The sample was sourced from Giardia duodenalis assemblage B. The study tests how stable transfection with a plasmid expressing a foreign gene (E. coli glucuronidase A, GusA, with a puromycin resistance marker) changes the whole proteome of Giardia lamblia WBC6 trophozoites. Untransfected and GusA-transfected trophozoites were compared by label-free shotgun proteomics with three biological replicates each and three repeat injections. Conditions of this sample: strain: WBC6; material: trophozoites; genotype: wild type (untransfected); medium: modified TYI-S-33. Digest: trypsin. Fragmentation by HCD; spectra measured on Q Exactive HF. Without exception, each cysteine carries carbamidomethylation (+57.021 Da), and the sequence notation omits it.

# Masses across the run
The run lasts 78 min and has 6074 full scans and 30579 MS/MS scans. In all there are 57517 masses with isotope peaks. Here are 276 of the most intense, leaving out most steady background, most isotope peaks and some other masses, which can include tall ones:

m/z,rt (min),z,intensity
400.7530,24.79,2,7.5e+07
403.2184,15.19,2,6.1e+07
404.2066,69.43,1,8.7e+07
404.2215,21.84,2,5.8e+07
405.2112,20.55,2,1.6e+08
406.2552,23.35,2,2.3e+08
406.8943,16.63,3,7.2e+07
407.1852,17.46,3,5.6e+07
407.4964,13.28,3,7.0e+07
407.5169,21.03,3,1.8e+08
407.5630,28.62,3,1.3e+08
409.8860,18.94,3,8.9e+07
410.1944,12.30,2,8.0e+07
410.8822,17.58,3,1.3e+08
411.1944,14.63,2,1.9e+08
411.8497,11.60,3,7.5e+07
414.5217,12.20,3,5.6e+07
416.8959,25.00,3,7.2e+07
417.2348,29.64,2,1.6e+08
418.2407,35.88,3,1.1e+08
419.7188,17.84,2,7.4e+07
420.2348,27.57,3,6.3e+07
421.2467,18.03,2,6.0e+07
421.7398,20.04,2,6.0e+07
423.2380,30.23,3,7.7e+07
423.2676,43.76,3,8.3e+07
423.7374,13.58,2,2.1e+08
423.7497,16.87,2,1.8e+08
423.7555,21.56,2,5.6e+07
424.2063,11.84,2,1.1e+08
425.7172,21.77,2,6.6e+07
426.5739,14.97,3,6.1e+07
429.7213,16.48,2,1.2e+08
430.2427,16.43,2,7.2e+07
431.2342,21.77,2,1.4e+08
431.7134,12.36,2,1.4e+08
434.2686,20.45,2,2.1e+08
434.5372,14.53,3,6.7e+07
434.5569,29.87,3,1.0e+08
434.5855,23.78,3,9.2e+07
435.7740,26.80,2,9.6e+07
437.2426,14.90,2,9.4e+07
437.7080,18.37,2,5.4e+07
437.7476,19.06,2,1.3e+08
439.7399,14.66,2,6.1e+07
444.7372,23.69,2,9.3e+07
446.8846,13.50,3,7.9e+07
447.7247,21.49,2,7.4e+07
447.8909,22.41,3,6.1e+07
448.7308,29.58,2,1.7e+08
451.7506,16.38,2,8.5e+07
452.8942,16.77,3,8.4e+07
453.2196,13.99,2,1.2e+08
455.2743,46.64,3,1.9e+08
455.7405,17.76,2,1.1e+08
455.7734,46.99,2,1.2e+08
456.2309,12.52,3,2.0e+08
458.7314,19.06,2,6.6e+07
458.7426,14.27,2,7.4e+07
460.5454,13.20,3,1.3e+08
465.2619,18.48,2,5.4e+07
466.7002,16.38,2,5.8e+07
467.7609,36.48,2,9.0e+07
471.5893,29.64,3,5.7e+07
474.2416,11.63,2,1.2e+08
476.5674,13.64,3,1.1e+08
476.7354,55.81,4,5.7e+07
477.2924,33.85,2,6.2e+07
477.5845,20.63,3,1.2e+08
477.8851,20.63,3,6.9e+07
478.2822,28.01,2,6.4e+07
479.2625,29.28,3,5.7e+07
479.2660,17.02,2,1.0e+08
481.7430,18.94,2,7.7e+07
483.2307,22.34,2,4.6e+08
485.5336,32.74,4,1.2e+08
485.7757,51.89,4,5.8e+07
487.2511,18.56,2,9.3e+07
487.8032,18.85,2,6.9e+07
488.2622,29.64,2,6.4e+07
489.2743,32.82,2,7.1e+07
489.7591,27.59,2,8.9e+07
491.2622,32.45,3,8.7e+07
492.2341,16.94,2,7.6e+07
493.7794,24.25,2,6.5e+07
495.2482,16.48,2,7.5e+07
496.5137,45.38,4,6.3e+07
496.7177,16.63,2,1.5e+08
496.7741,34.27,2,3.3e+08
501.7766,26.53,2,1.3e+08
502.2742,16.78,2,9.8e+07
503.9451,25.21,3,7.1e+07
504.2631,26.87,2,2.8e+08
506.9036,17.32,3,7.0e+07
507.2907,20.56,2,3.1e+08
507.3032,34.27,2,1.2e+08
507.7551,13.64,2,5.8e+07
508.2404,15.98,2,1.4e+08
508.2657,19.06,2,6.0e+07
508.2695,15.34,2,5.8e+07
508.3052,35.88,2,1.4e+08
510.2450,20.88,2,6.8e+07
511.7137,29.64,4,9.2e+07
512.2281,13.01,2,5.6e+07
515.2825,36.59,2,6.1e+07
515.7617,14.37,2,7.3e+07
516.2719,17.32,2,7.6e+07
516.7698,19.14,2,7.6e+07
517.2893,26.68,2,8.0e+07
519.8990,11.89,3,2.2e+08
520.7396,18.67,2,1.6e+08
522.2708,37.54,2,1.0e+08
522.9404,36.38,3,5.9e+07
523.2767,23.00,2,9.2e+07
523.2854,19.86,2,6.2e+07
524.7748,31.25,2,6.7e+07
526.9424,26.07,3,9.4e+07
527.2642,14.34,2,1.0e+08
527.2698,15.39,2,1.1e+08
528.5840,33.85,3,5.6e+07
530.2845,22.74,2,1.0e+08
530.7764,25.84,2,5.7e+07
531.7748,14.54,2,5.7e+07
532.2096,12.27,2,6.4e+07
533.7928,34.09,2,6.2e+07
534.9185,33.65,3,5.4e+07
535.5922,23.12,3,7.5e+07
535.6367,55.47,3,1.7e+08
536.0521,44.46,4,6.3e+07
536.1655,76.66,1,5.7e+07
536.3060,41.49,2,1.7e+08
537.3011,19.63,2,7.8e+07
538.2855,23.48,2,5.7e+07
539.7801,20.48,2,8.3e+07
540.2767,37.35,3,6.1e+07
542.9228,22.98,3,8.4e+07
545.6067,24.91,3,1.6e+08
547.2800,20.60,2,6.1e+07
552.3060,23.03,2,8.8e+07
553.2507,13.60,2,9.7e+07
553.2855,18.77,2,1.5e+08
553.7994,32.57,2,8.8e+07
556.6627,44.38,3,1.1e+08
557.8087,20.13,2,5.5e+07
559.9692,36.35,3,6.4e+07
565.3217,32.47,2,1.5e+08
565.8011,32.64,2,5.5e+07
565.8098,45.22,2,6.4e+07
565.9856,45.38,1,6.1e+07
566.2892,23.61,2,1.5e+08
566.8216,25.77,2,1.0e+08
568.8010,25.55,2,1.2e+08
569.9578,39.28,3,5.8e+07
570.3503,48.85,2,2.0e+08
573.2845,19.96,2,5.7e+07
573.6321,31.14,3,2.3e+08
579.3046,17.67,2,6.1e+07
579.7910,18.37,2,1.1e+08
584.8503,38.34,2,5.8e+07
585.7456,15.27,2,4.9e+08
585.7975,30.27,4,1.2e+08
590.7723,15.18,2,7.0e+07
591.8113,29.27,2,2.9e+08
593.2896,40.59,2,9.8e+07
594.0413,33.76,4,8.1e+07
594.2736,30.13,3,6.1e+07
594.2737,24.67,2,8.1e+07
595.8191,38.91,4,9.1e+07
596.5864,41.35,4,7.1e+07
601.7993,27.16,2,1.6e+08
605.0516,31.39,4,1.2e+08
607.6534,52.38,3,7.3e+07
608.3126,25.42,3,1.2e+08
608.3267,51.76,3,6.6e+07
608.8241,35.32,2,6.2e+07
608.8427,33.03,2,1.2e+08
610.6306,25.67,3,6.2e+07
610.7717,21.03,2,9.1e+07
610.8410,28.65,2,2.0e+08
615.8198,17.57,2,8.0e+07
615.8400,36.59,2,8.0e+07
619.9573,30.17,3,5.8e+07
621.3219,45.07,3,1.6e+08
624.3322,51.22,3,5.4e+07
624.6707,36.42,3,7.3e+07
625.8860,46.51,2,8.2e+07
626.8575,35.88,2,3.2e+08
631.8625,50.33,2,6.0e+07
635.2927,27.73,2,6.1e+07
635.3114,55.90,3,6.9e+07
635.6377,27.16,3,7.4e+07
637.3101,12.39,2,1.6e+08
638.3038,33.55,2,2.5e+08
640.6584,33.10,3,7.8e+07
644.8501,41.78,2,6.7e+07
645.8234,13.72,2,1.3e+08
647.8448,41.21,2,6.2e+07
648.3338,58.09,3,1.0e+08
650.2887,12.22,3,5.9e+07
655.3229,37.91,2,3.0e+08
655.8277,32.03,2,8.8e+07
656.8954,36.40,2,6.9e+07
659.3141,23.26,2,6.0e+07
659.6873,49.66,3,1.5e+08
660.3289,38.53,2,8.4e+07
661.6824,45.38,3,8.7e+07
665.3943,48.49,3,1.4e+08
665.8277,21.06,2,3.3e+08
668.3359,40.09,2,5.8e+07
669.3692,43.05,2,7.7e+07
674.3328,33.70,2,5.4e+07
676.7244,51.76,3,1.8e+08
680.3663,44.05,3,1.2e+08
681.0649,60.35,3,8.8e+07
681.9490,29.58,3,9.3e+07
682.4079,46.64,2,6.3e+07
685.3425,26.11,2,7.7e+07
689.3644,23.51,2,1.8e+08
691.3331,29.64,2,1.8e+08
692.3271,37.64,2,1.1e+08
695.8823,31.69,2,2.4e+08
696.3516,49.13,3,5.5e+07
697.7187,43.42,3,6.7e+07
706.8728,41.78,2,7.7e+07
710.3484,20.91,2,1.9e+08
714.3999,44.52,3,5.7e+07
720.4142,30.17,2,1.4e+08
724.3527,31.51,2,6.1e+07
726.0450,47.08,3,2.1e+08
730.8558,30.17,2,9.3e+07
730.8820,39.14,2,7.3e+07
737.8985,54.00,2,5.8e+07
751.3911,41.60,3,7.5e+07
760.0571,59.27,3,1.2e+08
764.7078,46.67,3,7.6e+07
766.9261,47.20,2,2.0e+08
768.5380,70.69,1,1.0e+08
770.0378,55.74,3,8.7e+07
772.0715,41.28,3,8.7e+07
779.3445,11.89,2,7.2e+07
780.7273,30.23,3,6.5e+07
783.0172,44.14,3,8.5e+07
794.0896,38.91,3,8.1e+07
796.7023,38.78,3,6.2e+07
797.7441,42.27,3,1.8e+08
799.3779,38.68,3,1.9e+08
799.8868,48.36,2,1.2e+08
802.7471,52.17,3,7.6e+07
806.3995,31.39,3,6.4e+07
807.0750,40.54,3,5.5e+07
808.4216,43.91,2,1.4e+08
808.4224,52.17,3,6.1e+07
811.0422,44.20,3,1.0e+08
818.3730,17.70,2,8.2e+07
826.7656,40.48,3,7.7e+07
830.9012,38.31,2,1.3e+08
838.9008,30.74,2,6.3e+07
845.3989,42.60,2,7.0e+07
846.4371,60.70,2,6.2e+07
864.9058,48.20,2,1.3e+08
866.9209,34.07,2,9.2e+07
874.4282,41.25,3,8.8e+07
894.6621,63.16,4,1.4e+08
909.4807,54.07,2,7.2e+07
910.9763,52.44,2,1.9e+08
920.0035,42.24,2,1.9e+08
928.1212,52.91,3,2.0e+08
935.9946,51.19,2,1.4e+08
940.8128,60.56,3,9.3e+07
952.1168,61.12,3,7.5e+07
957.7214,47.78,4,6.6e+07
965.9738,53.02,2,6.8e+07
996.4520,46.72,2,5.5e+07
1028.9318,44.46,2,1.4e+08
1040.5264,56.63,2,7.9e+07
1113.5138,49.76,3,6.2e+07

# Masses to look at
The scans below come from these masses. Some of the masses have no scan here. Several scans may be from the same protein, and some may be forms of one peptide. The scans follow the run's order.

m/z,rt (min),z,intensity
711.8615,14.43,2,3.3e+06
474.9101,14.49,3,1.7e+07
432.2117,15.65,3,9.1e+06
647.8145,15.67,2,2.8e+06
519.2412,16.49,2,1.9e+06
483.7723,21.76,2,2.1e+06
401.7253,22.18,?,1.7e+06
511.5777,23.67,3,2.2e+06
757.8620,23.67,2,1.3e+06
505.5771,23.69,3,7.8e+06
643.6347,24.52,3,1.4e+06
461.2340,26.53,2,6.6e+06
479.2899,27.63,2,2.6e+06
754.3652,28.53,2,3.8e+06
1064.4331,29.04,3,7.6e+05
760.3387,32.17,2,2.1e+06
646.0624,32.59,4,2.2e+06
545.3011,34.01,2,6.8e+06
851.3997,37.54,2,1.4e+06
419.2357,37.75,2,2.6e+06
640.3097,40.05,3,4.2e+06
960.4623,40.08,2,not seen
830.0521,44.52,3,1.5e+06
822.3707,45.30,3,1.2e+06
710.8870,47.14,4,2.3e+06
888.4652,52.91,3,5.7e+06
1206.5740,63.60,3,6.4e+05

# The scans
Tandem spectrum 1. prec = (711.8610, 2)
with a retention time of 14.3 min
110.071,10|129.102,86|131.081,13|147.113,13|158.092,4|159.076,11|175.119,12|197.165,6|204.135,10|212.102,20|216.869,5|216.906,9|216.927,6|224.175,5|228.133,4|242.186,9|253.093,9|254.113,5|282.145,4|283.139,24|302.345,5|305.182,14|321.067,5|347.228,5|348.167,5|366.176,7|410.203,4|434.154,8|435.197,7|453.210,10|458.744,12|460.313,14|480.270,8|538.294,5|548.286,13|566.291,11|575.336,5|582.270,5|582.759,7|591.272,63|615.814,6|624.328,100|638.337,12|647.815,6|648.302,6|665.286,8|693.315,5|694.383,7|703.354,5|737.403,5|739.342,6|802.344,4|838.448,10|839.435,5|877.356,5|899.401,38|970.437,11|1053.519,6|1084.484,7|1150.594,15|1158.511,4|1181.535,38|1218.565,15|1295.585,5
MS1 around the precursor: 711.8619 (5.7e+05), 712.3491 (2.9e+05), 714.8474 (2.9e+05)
Rank 1: KLPNAPHCAETGK
Match confidence: 99%
Protein: LSU ribosomal protein L34E (QR46_3715, A0A132NQF1)
Explained peaks:
110.071 imm(H)
129.102 y_1-H2O
147.113 y_1
204.135 y_2
224.175 b_2-H2O
242.186 b_2
283.139 internal-PNA
305.182 y_3
582.270 y_11-H2O²⁺
582.759 y_11-NH3²⁺
591.272 y_11²⁺
647.815 y_12²⁺
665.286 y_6
703.354 p-NH3²⁺
802.344 y_7
899.401 y_8
970.437 y_9
1084.484 y_10
1181.535 y_11
Another precursor seems to contribute: SSPPSQTVASPHAR, 2+, precursor 711.36. Ions: y_1 175.119, y_4 480.270, y_6 638.337, y_7 737.403, y_8 838.448, y_11 1150.594

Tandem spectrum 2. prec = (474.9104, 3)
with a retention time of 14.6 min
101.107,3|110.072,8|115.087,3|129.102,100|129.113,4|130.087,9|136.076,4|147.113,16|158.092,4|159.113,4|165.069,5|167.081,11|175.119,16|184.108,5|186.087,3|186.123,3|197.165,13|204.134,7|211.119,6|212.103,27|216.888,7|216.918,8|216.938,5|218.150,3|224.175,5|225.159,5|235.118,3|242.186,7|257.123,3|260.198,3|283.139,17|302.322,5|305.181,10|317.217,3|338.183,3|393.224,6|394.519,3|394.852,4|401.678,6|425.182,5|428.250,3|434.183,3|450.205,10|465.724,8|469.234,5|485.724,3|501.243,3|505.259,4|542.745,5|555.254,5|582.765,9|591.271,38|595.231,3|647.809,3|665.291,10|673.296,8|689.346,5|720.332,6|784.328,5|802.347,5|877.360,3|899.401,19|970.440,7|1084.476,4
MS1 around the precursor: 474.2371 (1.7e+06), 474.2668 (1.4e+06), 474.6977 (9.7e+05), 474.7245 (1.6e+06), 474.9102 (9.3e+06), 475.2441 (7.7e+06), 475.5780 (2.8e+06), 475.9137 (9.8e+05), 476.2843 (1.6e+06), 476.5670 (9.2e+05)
Same neutral mass as scan 1, in a different charge state and at about the same time. Shared peaks include scan 1's y_3, y_6, y_7, y_8, y_9, y_10, y_11²⁺ and y_12²⁺.
Rank 1: KLPNAPHCAETGK
Match confidence: 99%
Protein: LSU ribosomal protein L34E (QR46_3715, A0A132NQF1)
Explained peaks:
101.107 a_1
110.072 imm(H)
129.102 y_1-H2O
130.087 y_1-NH3
147.113 y_1
186.123 y_2-H2O
204.134 y_2
224.175 b_2-H2O
225.159 b_2-NH3
242.186 b_2
283.139 internal-PNA
305.181 y_3
394.519 y_11³⁺
394.852 y_11³⁺ isotope
401.678 y_7²⁺
450.205 y_8²⁺
469.234 p-NH3³⁺
485.724 y_9²⁺
505.259 y_5
542.745 y_10²⁺
591.271 y_11²⁺
595.231 internal-PHCAE
647.809 y_12²⁺
665.291 y_6
802.347 y_7
899.401 y_8
970.440 y_9
1084.476 y_10

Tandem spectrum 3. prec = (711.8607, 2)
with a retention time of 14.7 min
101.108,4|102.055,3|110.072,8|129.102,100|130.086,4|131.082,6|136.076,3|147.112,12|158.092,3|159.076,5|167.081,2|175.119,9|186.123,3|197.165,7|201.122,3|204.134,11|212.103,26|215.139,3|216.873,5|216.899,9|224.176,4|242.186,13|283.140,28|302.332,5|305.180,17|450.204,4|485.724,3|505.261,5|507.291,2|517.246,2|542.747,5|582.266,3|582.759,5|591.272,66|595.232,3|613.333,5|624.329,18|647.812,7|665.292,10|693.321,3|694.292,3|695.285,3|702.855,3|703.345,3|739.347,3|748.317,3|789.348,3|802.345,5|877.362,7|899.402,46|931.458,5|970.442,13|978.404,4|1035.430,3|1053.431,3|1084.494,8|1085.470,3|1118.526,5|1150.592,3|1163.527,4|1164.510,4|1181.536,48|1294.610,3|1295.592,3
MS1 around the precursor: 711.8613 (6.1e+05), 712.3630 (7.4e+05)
Same precursor as scan 1 and at about the same time. Recurring here: that scan's y_3, y_6, y_7, y_8, y_9, y_11, y_11²⁺ and y_12²⁺.
Rank 1: KLPNAPHCAETGK
Match confidence: 99%
Protein: LSU ribosomal protein L34E (QR46_3715, A0A132NQF1)
Explained peaks:
101.108 a_1
102.055 imm(E)
110.072 imm(H)
129.102 y_1-H2O
130.086 y_1-NH3
131.082 internal-TG-CO
147.112 y_1
159.076 internal-TG
186.123 y_2-H2O
204.134 y_2
212.103 internal-PN
224.176 b_2-H2O
242.186 b_2
283.140 internal-PNA
305.180 y_3
450.204 y_8²⁺
485.724 y_9²⁺
505.261 y_5
507.291 b_5-NH3
542.747 y_10²⁺
582.266 y_11-H2O²⁺
582.759 y_11-NH3²⁺
591.272 y_11²⁺
595.232 internal-PHCAE
647.812 y_12²⁺
665.292 y_6
702.855 p-H2O²⁺
703.345 p-NH3²⁺
802.345 y_7
899.402 y_8
970.442 y_9
1163.527 y_11-H2O
1164.510 y_11-NH3
1181.536 y_11
1294.610 y_12

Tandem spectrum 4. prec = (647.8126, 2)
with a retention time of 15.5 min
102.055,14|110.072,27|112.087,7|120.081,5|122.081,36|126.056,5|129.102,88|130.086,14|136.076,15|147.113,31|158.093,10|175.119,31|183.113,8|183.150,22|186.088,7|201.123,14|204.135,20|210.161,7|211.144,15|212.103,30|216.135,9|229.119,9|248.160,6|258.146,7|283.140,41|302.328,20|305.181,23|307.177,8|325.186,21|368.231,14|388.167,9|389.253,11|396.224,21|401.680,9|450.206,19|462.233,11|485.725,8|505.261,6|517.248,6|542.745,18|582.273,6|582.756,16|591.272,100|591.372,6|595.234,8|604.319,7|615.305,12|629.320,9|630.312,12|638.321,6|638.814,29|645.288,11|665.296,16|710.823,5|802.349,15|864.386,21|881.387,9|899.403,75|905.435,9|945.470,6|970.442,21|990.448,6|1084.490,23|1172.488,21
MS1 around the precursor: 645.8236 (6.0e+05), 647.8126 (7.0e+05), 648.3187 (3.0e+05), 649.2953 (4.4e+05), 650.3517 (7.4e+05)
Relative to scan 3, this peptide measures about 128.10 Da lighter. Shared peaks include that scan's y_6, y_7, y_8, y_8²⁺, y_9, y_9²⁺, y_10²⁺ and y_11²⁺.
Rank 1: LPNAPHCAETGK
Match confidence: 99%
Protein: LSU ribosomal protein L34E (QR46_3715, A0A132NQF1)
Explained peaks:
102.055 imm(E)
110.072 imm(H)
129.102 y_1-H2O
130.086 y_1-NH3
147.113 y_1
158.093 internal-NA-CO
183.150 a_2
186.088 internal-NA
204.135 y_2
211.144 b_2
212.103 internal-PN
283.140 internal-PNA
305.181 y_3
307.177 b_3-H2O
325.186 b_3
368.231 a_4
396.224 b_4
401.680 y_7²⁺
450.206 y_8²⁺
485.725 y_9²⁺
505.261 y_5
517.248 internal-PNAPH
542.745 y_10²⁺
582.273 y_11-H2O²⁺
582.756 y_11-NH3²⁺
591.272 y_11²⁺
595.234 internal-PHCAE
638.814 p-H2O²⁺
665.296 y_6
802.349 y_7
881.387 y_8-H2O
899.403 y_8
970.442 y_9
990.448 b_9
1084.490 y_10

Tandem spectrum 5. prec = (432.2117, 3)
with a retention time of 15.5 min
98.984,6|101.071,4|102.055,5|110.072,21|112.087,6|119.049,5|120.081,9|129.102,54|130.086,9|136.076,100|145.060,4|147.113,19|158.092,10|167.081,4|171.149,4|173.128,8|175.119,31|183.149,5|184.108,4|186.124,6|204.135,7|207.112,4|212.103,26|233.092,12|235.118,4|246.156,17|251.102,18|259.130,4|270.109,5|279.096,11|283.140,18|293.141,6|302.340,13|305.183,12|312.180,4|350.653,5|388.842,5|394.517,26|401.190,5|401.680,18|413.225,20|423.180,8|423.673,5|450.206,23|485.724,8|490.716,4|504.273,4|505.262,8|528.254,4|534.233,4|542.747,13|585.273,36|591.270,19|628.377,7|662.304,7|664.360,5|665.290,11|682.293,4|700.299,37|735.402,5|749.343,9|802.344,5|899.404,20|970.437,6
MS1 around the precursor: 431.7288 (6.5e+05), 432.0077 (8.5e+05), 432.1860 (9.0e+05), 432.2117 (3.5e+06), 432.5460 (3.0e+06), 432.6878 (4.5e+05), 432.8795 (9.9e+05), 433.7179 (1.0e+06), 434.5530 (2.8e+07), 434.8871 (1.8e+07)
The same neutral mass as scan 4, at another charge and at about the same time. The peaks in common include that scan's y_7, y_7²⁺, y_8, y_8²⁺, y_9, y_9²⁺, y_10²⁺ and y_11²⁺.
Rank 1: LPNAPHCAETGK
Match confidence: 99%
Protein: LSU ribosomal protein L34E (QR46_3715, A0A132NQF1)
Explained peaks:
102.055 imm(E)
110.072 imm(H)
129.102 y_1-H2O
130.086 y_1-NH3
147.113 y_1
183.149 a_2
186.124 y_2-H2O
204.135 y_2
283.140 internal-PNA
305.183 y_3
394.517 y_11³⁺
401.680 y_7²⁺
450.206 y_8²⁺
485.724 y_9²⁺
505.262 y_5
534.233 y_10-NH3²⁺
542.747 y_10²⁺
591.270 y_11²⁺
665.290 y_6
802.344 y_7
899.404 y_8
970.437 y_9

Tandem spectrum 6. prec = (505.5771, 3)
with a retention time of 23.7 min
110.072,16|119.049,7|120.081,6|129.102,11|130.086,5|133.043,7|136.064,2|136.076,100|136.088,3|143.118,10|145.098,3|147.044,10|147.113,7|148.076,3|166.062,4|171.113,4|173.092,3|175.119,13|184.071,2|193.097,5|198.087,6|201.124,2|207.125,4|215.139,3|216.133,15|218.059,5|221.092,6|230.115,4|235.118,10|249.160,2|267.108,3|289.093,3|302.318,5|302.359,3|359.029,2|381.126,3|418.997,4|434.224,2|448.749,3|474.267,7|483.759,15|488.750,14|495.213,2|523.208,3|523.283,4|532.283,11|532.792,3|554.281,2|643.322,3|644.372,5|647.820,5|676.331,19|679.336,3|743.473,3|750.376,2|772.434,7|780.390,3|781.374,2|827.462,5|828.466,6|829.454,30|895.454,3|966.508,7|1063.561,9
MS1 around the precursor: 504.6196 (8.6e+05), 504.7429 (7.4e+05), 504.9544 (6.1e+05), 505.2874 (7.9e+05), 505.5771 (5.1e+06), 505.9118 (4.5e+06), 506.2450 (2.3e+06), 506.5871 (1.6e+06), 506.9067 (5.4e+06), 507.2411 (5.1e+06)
Rank 1: YGCAPHGGAGLGLER
Match confidence: 99%
Protein: aspartate--tRNA ligase (QR46_0173, A0A132P0K0)
Explained peaks:
110.072 imm(H)
133.043 imm(C(cam))
136.076 imm(Y)
143.118 internal-GL-CO
171.113 internal-GL
175.119 y_1
193.097 a_2
207.125 internal-PH-CO
218.059 internal-GC
221.092 b_2
235.118 internal-PH
381.126 b_3
474.267 y_4
483.759 y_10²⁺
523.283 y_11-H2O²⁺
532.283 y_11²⁺
644.372 y_6
647.820 y_13²⁺
676.331 y_14²⁺
772.434 y_8
829.454 y_9
966.508 y_10
1063.561 y_11

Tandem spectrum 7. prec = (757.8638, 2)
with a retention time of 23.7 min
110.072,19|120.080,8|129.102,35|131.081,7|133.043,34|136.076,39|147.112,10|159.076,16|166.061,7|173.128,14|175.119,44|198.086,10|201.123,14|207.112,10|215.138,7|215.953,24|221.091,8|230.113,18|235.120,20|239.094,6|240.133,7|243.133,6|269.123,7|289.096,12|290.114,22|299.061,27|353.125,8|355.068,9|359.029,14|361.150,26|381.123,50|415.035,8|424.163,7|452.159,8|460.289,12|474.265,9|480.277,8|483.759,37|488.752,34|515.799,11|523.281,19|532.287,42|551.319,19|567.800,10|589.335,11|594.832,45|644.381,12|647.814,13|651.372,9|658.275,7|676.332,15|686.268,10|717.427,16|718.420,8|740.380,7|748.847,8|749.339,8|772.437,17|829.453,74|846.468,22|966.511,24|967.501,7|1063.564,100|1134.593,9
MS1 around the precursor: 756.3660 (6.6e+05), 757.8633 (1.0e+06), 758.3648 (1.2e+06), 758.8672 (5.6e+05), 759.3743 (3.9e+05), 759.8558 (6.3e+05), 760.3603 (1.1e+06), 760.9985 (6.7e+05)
Same neutral mass as scan 6, in a different charge state and at about the same time. Recurring here: scan 6's y_8, y_9, y_10, y_10²⁺, y_11, y_11²⁺, y_13²⁺ and y_14²⁺.
Rank 1: YGCAPHGGAGLGLER
Match confidence: 99%
Protein: aspartate--tRNA ligase (QR46_0173, A0A132P0K0)
Explained peaks:
110.072 imm(H)
133.043 imm(C(cam))
136.076 imm(Y)
175.119 y_1
215.138 internal-LE-CO
221.091 b_2
235.120 internal-PH
243.133 internal-LE
289.096 internal-GCA
353.125 a_3
381.123 b_3
424.163 a_4
452.159 b_4
474.265 y_4
483.759 y_10²⁺
523.281 y_11-H2O²⁺
532.287 y_11²⁺
567.800 y_12²⁺
644.381 y_6
647.814 y_13²⁺
658.275 a_6
676.332 y_14²⁺
686.268 b_6
748.847 p-H2O²⁺
749.339 p-NH3²⁺
772.437 y_8
829.453 y_9
966.511 y_10
1063.564 y_11
1134.593 y_12

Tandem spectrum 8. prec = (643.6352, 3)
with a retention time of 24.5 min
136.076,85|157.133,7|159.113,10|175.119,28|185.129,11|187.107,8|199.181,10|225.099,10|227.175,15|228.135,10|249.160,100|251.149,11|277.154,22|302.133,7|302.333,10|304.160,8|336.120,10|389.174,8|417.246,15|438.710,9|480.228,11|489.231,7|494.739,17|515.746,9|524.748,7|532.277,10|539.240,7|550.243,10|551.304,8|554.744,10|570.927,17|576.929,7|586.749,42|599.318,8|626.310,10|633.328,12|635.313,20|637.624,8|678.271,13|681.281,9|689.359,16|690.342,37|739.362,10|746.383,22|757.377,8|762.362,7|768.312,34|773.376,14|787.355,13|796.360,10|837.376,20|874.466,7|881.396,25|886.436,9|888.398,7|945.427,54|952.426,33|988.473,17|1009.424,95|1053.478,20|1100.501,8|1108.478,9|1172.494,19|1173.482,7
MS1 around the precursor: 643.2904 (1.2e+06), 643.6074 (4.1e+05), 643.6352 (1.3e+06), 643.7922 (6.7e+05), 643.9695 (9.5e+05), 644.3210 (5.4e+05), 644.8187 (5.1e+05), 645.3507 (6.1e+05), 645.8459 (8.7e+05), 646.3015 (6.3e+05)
Rank 1: LSHGNVMHTAISMQCSR
Match confidence: 99%
Protein: Long chain fatty acid CoA ligase 5 (QR46_4616, A0A132NMV2)
Explained peaks:
175.119 y_1
438.710 b_8²⁺
480.228 b_9-H2O²⁺
489.231 b_9²⁺
515.746 b_10-H2O²⁺
524.748 b_10²⁺
550.243 y_4
576.929 y_15³⁺
637.624 p-H2O³⁺
681.281 y_5
690.342 b_13²⁺
739.362 b_7
768.312 y_6
787.355 y_14-H2O²⁺
796.360 y_14²⁺
881.396 y_7
952.426 y_8
1053.478 y_9
Another precursor seems to contribute: IYGDM(+15.99)GTDIER, 2+, precursor 643.29. Ions: b_2 277.154, y_2 304.160, y_3 417.246, y_7 837.376, y_9 1009.424, y_10 1172.494

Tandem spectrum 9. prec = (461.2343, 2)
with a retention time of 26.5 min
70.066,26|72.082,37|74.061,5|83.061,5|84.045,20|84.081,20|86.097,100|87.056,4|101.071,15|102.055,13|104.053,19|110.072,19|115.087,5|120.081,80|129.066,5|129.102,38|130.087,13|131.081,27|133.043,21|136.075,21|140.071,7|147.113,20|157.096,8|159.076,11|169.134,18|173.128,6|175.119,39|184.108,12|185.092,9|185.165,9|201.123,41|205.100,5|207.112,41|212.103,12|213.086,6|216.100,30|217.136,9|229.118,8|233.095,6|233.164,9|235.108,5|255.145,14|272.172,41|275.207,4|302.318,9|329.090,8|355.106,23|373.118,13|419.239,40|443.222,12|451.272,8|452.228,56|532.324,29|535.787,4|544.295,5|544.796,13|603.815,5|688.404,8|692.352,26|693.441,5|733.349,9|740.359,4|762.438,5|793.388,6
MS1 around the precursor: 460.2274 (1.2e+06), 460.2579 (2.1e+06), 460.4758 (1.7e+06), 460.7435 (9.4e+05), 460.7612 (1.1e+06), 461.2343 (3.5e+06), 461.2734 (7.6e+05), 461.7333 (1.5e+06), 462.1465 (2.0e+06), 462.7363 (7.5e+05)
Rank 1: QTCLFPR
Match confidence: 99%
Protein: aspartate--tRNA ligase (QR46_0173, A0A132P0K0)
Explained peaks:
70.066 imm(P)
74.061 imm(T)
84.045 imm(Q-NH3)
86.097 imm(L/I)
101.071 a_1
120.081 imm(F)
133.043 imm(C(cam))
175.119 y_1
212.103 b_2-H2O
213.086 b_2-NH3
255.145 y_2-NH3
272.172 y_2
373.118 b_3-NH3
419.239 y_3
452.228 p-H2O²⁺
532.324 y_4
692.352 y_5

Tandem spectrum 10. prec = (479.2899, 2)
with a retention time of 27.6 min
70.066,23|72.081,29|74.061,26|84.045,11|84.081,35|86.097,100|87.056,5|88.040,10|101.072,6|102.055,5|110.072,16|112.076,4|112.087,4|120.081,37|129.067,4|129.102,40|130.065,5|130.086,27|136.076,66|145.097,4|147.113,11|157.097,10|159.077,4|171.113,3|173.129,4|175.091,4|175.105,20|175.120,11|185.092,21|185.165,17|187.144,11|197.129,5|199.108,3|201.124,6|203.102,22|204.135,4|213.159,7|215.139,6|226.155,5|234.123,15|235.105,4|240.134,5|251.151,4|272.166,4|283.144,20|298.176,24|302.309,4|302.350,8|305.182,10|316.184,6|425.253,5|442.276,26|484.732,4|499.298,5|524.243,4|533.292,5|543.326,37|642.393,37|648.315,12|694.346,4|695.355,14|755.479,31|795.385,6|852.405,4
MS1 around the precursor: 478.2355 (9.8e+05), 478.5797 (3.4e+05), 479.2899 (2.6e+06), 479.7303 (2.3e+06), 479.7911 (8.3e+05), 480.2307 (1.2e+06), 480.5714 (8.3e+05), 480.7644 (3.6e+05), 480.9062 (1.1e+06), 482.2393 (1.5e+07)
Rank 1: TTLVTPGLR
Match confidence: 99%
Protein: Long chain fatty acid CoA ligase 5 (QR46_4616, A0A132NMV2)
Explained peaks:
70.066 imm(P)
72.081 imm(V)
74.061 a_1
86.097 imm(L/I)
112.087 imm(R-NH3)
171.113 internal-GL
173.129 internal-VT-CO
175.105 a_2
175.120 y_1
185.092 b_2-H2O
185.165 internal-LV-CO
187.144 internal-TL-CO
197.129 internal-TL-H2O
199.108 internal-TP
201.124 internal-VT
203.102 b_2
213.159 internal-LV
215.139 internal-TL
272.166 y_5²⁺
298.176 b_3-H2O
316.184 b_3
425.253 y_4-NH3
442.276 y_4
543.326 y_5
642.393 y_6
755.479 y_7

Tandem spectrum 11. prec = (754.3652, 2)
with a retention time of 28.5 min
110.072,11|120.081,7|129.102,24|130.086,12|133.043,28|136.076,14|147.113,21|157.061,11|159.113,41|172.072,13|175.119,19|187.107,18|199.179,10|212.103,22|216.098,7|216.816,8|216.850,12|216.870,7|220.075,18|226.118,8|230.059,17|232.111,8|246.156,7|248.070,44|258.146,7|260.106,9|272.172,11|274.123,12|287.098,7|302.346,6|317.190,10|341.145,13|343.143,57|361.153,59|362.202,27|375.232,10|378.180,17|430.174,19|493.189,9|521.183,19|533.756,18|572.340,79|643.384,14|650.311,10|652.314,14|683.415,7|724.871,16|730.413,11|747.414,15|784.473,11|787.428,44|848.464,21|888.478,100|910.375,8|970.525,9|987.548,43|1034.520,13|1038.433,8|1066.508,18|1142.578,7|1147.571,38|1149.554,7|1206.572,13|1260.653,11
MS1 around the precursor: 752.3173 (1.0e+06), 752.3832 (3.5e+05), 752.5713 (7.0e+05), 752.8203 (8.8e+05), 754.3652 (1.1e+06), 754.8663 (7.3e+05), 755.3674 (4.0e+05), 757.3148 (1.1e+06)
Rank 1: CSLCVTGSAPLSQK
Match confidence: 99%
Protein: Long chain fatty acid CoA ligase 5 (QR46_4616, A0A132NMV2)
Explained peaks:
129.102 y_1-H2O
130.086 y_1-NH3
133.043 a_1
147.113 y_1
216.098 internal-SQ
220.075 a_2
230.059 b_2-H2O
232.111 internal-CV-CO
248.070 b_2
258.146 y_2-NH3
260.106 internal-CV
274.123 internal-LC
343.143 b_3-H2O
361.153 b_3
362.202 y_3
493.189 a_4
521.183 b_4
572.340 y_5
643.384 y_6
730.413 y_7
787.428 y_8
888.478 y_9
970.525 y_10-NH3
987.548 y_10
1147.571 y_11
1260.653 y_12

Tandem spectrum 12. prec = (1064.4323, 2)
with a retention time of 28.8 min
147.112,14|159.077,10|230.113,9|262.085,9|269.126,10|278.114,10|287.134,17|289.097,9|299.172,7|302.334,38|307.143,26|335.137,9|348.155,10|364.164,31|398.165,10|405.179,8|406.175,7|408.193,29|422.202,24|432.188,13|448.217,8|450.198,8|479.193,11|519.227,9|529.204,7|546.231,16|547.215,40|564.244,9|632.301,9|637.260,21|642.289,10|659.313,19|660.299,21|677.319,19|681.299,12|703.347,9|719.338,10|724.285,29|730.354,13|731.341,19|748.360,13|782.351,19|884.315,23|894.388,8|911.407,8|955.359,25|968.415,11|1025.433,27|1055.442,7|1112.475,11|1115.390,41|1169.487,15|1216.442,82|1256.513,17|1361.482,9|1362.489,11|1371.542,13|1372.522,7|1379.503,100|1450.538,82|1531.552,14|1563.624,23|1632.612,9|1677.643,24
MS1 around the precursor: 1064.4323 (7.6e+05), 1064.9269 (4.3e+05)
Rank 1: unassigned

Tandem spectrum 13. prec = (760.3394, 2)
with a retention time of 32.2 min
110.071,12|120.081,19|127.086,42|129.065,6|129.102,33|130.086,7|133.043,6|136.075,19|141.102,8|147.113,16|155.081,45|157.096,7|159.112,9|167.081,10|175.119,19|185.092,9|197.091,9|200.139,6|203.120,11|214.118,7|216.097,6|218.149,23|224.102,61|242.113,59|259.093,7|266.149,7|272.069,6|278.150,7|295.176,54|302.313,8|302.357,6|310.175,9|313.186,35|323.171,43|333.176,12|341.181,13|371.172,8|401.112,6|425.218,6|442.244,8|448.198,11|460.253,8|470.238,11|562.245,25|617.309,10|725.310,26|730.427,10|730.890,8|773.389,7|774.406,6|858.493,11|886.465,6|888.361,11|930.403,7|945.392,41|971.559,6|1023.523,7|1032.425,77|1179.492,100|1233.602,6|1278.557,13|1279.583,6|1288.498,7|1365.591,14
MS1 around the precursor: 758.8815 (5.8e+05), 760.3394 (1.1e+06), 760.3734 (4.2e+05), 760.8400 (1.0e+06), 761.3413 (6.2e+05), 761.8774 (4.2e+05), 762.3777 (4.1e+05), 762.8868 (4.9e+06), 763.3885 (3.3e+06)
Rank 1: GPSVFSGYYNDDAK
Match confidence: 99%
Protein: Long chain fatty acid CoA ligase 5 (QR46_4616, A0A132NMV2)
Explained peaks:
120.081 imm(F)
127.086 a_2
129.102 y_1-H2O
130.086 y_1-NH3
136.075 imm(Y)
147.113 y_1
155.081 b_2
157.096 internal-PS-CO
167.081 internal-PS-H2O
185.092 internal-PS
200.139 y_2-H2O
214.118 a_3
218.149 y_2
224.102 b_3-H2O
242.113 b_3
313.186 a_4
323.171 b_4-H2O
333.176 y_3
341.181 b_4
448.198 y_4
470.238 b_5-H2O
562.245 y_5
725.310 y_6
945.392 y_8
1032.425 y_9
1179.492 y_10
1278.557 y_11
1365.591 y_12

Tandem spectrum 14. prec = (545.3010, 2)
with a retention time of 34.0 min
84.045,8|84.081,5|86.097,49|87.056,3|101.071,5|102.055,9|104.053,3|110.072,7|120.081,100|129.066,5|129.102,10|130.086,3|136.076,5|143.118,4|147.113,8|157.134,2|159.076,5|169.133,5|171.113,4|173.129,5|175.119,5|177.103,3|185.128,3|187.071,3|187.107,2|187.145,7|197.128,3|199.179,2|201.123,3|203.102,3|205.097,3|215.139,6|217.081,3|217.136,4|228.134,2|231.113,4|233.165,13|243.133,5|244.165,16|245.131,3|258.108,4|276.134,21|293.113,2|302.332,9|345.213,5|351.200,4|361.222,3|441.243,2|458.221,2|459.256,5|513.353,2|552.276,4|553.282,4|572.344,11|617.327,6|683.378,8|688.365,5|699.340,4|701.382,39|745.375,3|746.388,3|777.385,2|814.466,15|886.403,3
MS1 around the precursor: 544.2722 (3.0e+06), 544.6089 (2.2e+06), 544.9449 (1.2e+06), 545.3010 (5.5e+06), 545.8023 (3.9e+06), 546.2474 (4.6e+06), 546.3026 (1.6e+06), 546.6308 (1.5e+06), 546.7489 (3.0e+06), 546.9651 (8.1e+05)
Rank 1: AGFIEINTPK
Match confidence: 99%
Protein: aspartate--tRNA ligase (QR46_0173, A0A132P0K0)
Explained peaks:
84.045 imm(E-H2O)
84.081 imm(K-NH3)
86.097 imm(L/I)
87.056 imm(N)
101.071 a_2
102.055 imm(E)
120.081 imm(F)
129.066 b_2
129.102 y_1-H2O
130.086 y_1-NH3
147.113 y_1
177.103 internal-GF-CO
205.097 internal-GF
215.139 internal-IE-CO
228.134 internal-IN
243.133 internal-IE
244.165 y_2
276.134 b_3
345.213 y_3
441.243 y_4-H2O
458.221 internal-EINT
459.256 y_4
572.344 y_5
683.378 y_6-H2O
701.382 y_6
814.466 y_7

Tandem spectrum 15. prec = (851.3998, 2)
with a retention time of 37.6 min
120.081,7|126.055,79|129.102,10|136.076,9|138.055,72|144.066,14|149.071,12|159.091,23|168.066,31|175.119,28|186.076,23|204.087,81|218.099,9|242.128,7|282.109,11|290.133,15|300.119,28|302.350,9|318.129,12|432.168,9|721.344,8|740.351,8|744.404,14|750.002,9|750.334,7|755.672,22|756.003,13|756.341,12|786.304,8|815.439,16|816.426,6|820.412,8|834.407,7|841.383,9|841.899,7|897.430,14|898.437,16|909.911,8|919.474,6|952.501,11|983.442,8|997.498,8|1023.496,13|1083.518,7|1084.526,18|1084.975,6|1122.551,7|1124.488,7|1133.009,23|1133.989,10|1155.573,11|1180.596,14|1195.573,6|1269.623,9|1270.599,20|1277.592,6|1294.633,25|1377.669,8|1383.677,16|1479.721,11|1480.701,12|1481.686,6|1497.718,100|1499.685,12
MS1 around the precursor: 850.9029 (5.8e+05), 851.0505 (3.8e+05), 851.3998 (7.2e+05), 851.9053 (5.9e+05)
Rank 1: DTTLDASVYTSEIER via the M+2 peak
Match confidence: 50%
Explained peaks:
136.076 imm(Y)
175.119 y_1
290.133 a_3
300.119 b_3-H2O
318.129 b_3
841.383 p-H2O²⁺
841.899 p-NH3²⁺
897.430 y_7
898.437 y_7 isotope
1083.518 y_9
1084.526 y_9 isotope

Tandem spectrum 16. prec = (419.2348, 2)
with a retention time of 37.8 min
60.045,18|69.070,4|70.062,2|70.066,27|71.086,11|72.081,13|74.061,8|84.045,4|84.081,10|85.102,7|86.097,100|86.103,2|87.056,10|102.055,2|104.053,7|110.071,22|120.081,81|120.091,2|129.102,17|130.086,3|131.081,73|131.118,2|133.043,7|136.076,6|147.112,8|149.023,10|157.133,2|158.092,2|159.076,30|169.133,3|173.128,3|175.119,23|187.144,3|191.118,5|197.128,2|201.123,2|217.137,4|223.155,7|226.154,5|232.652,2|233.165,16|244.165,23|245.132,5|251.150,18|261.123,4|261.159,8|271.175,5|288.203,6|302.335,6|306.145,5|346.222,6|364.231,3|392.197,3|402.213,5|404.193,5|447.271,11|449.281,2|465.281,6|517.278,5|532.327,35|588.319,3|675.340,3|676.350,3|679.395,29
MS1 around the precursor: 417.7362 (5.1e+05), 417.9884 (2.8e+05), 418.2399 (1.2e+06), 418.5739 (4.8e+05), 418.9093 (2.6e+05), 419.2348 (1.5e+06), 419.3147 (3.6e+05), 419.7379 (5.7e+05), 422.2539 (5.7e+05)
Rank 1: SAFLMLR
Match confidence: 90%
Protein: aspartate--tRNA ligase (QR46_0173, A0A132P0K0)
Explained peaks:
60.045 a_1
86.097 imm(L/I)
104.053 imm(M)
120.081 imm(F)
131.081 a_2
158.092 y_1-NH3
159.076 b_2
175.119 y_1
217.137 internal-LM-CO
233.165 internal-FL-CO
245.132 internal-LM
261.159 internal-FL
271.175 y_2-NH3
288.203 y_2
306.145 b_3
392.197 internal-FLM
402.213 y_3-NH3
532.327 y_4
679.395 y_5
Another precursor seems to contribute: HLLTISALCPK, 3+, precursor 418.24. Ions: y_1 147.112, y_2 244.165, b_2 251.150, b_3 364.231, y_3 404.193, b_4 465.281, y_4 517.278, y_5 588.319

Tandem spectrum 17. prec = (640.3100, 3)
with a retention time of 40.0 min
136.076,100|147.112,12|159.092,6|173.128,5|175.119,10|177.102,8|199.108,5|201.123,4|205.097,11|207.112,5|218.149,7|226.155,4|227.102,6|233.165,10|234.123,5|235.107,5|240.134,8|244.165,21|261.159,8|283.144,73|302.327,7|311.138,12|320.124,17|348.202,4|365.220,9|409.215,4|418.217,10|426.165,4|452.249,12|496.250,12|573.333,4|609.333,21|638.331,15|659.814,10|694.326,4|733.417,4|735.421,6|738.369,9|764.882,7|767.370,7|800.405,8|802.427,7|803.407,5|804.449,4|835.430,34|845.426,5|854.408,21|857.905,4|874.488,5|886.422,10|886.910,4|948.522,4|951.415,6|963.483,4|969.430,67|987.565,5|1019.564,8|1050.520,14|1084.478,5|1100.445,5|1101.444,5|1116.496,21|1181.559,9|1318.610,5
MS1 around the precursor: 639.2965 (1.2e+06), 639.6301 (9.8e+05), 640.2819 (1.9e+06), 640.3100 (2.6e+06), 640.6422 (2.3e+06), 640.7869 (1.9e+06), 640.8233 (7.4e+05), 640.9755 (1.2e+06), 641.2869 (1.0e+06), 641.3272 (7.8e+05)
Rank 1: FGDAPLHMSQPELSSFR
Match confidence: 99%
Protein: aspartate--tRNA ligase (QR46_0173, A0A132P0K0)
Explained peaks:
175.119 y_1
177.102 a_2
205.097 b_2
320.124 b_3
348.202 internal-PLH
409.215 y_3
418.217 y_7²⁺
496.250 y_4
609.333 y_5
659.814 y_11²⁺
764.882 y_13²⁺
800.405 y_14²⁺
835.430 y_7
857.905 y_15²⁺
886.422 y_16²⁺
963.483 y_8
1050.520 y_9
1084.478 b_10
1318.610 y_11

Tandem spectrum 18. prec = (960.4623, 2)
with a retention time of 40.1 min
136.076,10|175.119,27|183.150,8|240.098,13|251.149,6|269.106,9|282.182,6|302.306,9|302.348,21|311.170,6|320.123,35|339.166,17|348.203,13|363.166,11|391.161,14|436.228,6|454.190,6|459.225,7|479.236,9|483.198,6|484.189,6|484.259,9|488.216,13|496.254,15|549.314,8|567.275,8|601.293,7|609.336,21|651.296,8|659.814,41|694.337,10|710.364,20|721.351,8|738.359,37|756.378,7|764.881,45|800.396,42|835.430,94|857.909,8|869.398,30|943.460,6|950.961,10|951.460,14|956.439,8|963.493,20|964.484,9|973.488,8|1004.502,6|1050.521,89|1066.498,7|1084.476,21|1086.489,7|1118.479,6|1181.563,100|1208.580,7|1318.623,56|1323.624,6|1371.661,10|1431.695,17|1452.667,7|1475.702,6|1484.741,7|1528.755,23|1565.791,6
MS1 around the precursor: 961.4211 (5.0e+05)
Rank 1: FGDAPLHMSQPELSSFR via the M+1 peak
Match confidence: 99%
Protein: aspartate--tRNA ligase (QR46_0173, A0A132P0K0)
Explained peaks:
175.119 y_1
251.149 internal-LH
269.106 internal-HM
282.182 internal-APL
320.123 b_3
348.203 internal-PLH
363.166 a_4
391.161 b_4
488.216 b_5
496.254 y_4
601.293 b_6
609.336 y_5
651.296 y_11-NH3²⁺
659.814 y_11²⁺
694.337 internal-PLHMSQ
710.364 a_7
721.351 y_6-NH3
738.359 b_7
756.378 y_13-NH3²⁺
764.881 y_13²⁺
800.396 y_14²⁺
835.430 y_7
857.909 y_15²⁺
869.398 b_8
950.961 p-H2O²⁺
951.460 p-NH3²⁺
956.439 b_9
963.493 y_8
1050.521 y_9
1084.476 b_10
1318.623 y_11
1431.695 y_12
1528.755 y_13

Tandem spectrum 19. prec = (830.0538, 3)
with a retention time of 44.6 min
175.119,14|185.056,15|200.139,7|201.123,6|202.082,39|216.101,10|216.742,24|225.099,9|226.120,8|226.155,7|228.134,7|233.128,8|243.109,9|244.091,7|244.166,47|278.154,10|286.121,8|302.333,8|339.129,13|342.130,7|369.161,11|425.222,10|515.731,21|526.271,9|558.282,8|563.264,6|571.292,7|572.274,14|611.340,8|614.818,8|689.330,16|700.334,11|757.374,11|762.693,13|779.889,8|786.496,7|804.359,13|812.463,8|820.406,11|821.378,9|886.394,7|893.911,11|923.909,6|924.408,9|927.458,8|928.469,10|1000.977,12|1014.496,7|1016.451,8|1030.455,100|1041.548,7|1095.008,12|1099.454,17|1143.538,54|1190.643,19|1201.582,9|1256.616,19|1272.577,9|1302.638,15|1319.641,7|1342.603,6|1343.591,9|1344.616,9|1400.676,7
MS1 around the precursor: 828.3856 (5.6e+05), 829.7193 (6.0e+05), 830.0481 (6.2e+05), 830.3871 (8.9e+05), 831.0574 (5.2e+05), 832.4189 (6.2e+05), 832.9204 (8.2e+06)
Rank 1: SNPGMTLAEADKEIPEDYTFMK via the M+1 peak
Match confidence: 99%
Explained peaks:
185.056 b_2-NH3
202.082 b_2
278.154 y_2
286.121 internal-PGM
339.129 b_4-NH3
342.130 internal-PED
425.222 y_3
515.731 y_8²⁺
526.271 y_4
563.264 y_9-H2O²⁺
571.292 internal-PGMTLA
572.274 y_9²⁺
689.330 y_5
762.693 y_20³⁺
804.359 y_6
893.911 y_15²⁺
1000.977 y_17²⁺
1030.455 y_8
1095.008 y_19²⁺
1143.538 y_9
1272.577 y_10
1344.616 b_13
1400.676 y_11

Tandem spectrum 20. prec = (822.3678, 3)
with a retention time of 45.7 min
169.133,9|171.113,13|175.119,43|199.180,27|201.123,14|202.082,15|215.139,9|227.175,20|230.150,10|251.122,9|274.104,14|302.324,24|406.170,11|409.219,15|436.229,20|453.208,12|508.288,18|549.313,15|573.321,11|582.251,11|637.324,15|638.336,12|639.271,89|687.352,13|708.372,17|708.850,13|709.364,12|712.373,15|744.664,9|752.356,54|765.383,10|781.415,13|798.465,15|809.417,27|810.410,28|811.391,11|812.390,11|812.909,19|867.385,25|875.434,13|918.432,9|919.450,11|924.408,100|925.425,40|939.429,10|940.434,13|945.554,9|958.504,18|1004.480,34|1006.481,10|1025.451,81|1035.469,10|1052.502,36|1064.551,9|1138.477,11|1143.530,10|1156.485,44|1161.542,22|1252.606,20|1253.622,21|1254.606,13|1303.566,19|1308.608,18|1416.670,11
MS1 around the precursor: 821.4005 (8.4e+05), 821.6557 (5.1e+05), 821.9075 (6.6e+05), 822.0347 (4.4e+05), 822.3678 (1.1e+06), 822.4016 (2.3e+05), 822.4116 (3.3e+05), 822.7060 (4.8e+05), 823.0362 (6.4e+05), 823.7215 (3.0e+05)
Rank 1: TKETLTEDGWFMTGDIGEYDR via the M+1 peak
Match confidence: 99%
Protein: Long chain fatty acid CoA ligase 5 (QR46_4616, A0A132NMV2)
Explained peaks:
171.113 internal-IG
175.119 y_1
215.139 internal-TL
230.150 b_2
274.104 internal-TGD
453.208 y_3
573.321 b_5
582.251 y_4
639.271 y_5
752.356 y_6
867.385 y_7
918.432 b_8
924.408 y_8
1025.451 y_9
1138.477 y_10-H2O
1143.530 b_10-H2O
1156.485 y_10
1161.542 b_10
1303.566 y_11
1308.608 b_11

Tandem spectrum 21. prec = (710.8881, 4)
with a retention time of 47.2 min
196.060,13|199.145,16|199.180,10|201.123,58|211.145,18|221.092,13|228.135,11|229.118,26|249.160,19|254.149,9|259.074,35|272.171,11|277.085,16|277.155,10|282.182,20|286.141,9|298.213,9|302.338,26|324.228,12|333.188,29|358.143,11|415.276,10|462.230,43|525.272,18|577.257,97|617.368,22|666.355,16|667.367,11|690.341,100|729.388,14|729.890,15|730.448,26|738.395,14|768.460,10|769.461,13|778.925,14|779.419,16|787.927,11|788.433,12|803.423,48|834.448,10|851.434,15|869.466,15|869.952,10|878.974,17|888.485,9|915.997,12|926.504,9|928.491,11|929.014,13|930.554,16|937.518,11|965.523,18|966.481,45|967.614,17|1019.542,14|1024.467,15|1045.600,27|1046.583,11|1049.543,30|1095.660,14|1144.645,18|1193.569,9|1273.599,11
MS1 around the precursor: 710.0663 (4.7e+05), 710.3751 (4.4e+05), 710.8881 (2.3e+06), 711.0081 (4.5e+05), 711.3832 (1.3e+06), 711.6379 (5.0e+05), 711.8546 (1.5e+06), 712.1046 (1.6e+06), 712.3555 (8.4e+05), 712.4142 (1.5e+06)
Rank 1: LSVPLLVVHKGEESQGTVYLLDETGR via the M+1 peak
Match confidence: 85%
Explained peaks:
201.123 b_2
282.182 b_3-H2O
324.228 internal-PLL
333.188 y_3
462.230 y_4
577.257 y_5
690.341 y_6
803.423 y_7
878.974 b_17-H2O²⁺
929.014 b_18-NH3²⁺
937.518 b_18²⁺
966.481 y_8

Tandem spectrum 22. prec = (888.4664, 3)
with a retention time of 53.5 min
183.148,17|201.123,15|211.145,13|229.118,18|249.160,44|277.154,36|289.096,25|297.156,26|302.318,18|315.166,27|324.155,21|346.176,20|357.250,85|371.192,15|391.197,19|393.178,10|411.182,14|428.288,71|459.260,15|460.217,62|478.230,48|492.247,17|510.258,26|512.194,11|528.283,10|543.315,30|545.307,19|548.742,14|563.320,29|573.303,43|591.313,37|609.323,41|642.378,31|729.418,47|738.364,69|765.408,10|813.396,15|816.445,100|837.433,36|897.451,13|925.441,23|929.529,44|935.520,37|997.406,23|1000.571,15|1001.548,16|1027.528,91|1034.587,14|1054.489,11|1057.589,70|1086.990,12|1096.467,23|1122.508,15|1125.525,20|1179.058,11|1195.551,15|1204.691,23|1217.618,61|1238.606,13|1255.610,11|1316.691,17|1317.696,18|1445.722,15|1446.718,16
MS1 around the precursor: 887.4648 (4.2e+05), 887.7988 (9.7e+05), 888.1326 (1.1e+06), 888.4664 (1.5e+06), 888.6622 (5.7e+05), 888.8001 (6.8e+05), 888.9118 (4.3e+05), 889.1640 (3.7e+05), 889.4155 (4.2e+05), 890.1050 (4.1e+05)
Rank 1: YINSLPPESVVEIYGAVSSVDSPIK
Match confidence: 60%
Protein: aspartate--tRNA ligase (QR46_0173, A0A132P0K0), if the peptide is right
Explained peaks:
249.160 a_2
277.154 b_2
297.156 internal-INS-H2O
315.166 internal-INS
324.155 internal-PPE
357.250 y_3
391.197 b_3
460.217 b_4-H2O
478.230 b_4
510.258 internal-PPESV
563.320 a_5
573.303 b_5-H2O
591.313 b_5
609.323 internal-PPESVV
1317.696 y_13-H2O

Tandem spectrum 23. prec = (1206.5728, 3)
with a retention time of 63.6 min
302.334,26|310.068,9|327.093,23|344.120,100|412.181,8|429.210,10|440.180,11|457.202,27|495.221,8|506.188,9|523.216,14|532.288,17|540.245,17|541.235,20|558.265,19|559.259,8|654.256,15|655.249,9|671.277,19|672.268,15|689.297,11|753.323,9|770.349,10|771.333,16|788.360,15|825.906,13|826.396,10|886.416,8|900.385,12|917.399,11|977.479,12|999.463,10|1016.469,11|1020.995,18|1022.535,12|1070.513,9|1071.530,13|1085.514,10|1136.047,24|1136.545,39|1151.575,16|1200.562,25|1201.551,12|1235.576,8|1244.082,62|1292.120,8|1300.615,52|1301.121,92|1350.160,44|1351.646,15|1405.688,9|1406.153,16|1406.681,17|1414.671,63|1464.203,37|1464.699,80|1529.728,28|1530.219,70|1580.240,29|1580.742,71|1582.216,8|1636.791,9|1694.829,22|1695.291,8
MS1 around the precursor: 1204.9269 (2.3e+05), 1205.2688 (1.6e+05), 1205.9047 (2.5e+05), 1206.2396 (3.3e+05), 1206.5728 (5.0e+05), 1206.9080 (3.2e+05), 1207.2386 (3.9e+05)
Rank 1: NNDLTMVEVLSETESGFVNNRDETALFLACAR via the M+2 peak
Match confidence: 99%
Explained peaks:
327.093 b_3-NH3
344.120 b_3
429.210 a_4
440.180 b_4-NH3
457.202 b_4
540.245 b_5-H2O
671.277 b_6-H2O
672.268 b_6-NH3
689.297 b_6
770.349 b_7-H2O
771.333 b_7-NH3
788.360 b_7
825.906 y_14²⁺
900.385 b_8-NH3
917.399 b_8
977.479 y_17²⁺
1016.469 b_9
1020.995 y_18²⁺
1022.535 y_9
1085.514 y_19²⁺
1136.047 y_20²⁺
1136.545 y_20²⁺ isotope
1151.575 y_10
1200.562 y_21²⁺
1235.576 y_22-NH3²⁺
1244.082 y_22²⁺
1292.120 y_23-NH3²⁺
1300.615 y_23²⁺
1301.121 y_23²⁺ isotope
1350.160 y_24²⁺
1405.688 y_12-NH3
1406.153 y_25-NH3²⁺
1406.681 y_12-NH3 isotope
1414.671 y_25²⁺
1464.203 y_26²⁺
1464.699 y_26²⁺ isotope
1529.728 y_27²⁺
1530.219 y_27²⁺ isotope
1580.240 y_28²⁺
1580.742 y_28²⁺ isotope
1636.791 y_29²⁺

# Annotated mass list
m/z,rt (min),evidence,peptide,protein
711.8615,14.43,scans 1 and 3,KLPNAPHCAETGK,LSU ribosomal protein L34E (A0A132NQF1)
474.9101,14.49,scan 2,KLPNAPHCAETGK,LSU ribosomal protein L34E (A0A132NQF1)
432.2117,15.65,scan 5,LPNAPHCAETGK,LSU ribosomal protein L34E (A0A132NQF1)
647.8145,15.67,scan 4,LPNAPHCAETGK,LSU ribosomal protein L34E (A0A132NQF1)
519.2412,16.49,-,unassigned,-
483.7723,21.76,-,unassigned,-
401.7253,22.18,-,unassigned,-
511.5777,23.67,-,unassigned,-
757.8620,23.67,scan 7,YGCAPHGGAGLGLER,aspartate--tRNA ligase (A0A132P0K0)
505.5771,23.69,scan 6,YGCAPHGGAGLGLER,aspartate--tRNA ligase (A0A132P0K0)
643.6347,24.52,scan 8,LSHGNVMHTAISMQCSR,Long chain fatty acid CoA ligase 5 (A0A132NMV2)
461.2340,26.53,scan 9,QTCLFPR,aspartate--tRNA ligase (A0A132P0K0)
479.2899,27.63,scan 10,TTLVTPGLR,Long chain fatty acid CoA ligase 5 (A0A132NMV2)
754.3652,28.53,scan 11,CSLCVTGSAPLSQK,Long chain fatty acid CoA ligase 5 (A0A132NMV2)
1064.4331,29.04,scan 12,unassigned,-
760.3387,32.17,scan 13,GPSVFSGYYNDDAK,Long chain fatty acid CoA ligase 5 (A0A132NMV2)
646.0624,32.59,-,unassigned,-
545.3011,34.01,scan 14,AGFIEINTPK,aspartate--tRNA ligase (A0A132P0K0)
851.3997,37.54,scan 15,DTTLDASVYTSEIER via the M+2 peak (only a guess),-
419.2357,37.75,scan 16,SAFLMLR,aspartate--tRNA ligase (A0A132P0K0)
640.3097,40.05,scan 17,FGDAPLHMSQPELSSFR,aspartate--tRNA ligase (A0A132P0K0)
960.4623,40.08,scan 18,FGDAPLHMSQPELSSFR via the M+1 peak,aspartate--tRNA ligase (A0A132P0K0)
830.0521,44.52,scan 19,SNPGMTLAEADKEIPEDYTFMK via the M+1 peak,-
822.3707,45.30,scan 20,TKETLTEDGWFMTGDIGEYDR via the M+1 peak,Long chain fatty acid CoA ligase 5 (A0A132NMV2)
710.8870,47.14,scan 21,LSVPLLVVHKGEESQGTVYLLDETGR via the M+1 peak,-
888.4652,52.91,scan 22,YINSLPPESVVEIYGAVSSVDSPIK (uncertain),"aspartate--tRNA ligase (A0A132P0K0), if the peptide is right"
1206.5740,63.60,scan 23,NNDLTMVEVLSETESGFVNNRDETALFLACAR via the M+2 peak,-

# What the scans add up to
- Scans 1, 2, 3, 4 and 5: 2 peptides of LSU ribosomal protein L34E (QR46_3715, A0A132NQF1). These scans cover residues 38-50 of its 120 residues.
- Scans 6, 7, 9, 14, 16, 17 and 18: 5 peptides of aspartate--tRNA ligase (QR46_0173, A0A132P0K0). These scans cover residues 65-81, 113-119, 264-273, 515-529 and 542-548 of its 555 residues. Scan 22 may belong here too.
- Scans 8, 10, 11, 13 and 20: 5 peptides of Long chain fatty acid CoA ligase 5 (QR46_4616, A0A132NMV2). These scans cover residues 29-37, 385-401, 524-537 and 612-646 of its 853 residues.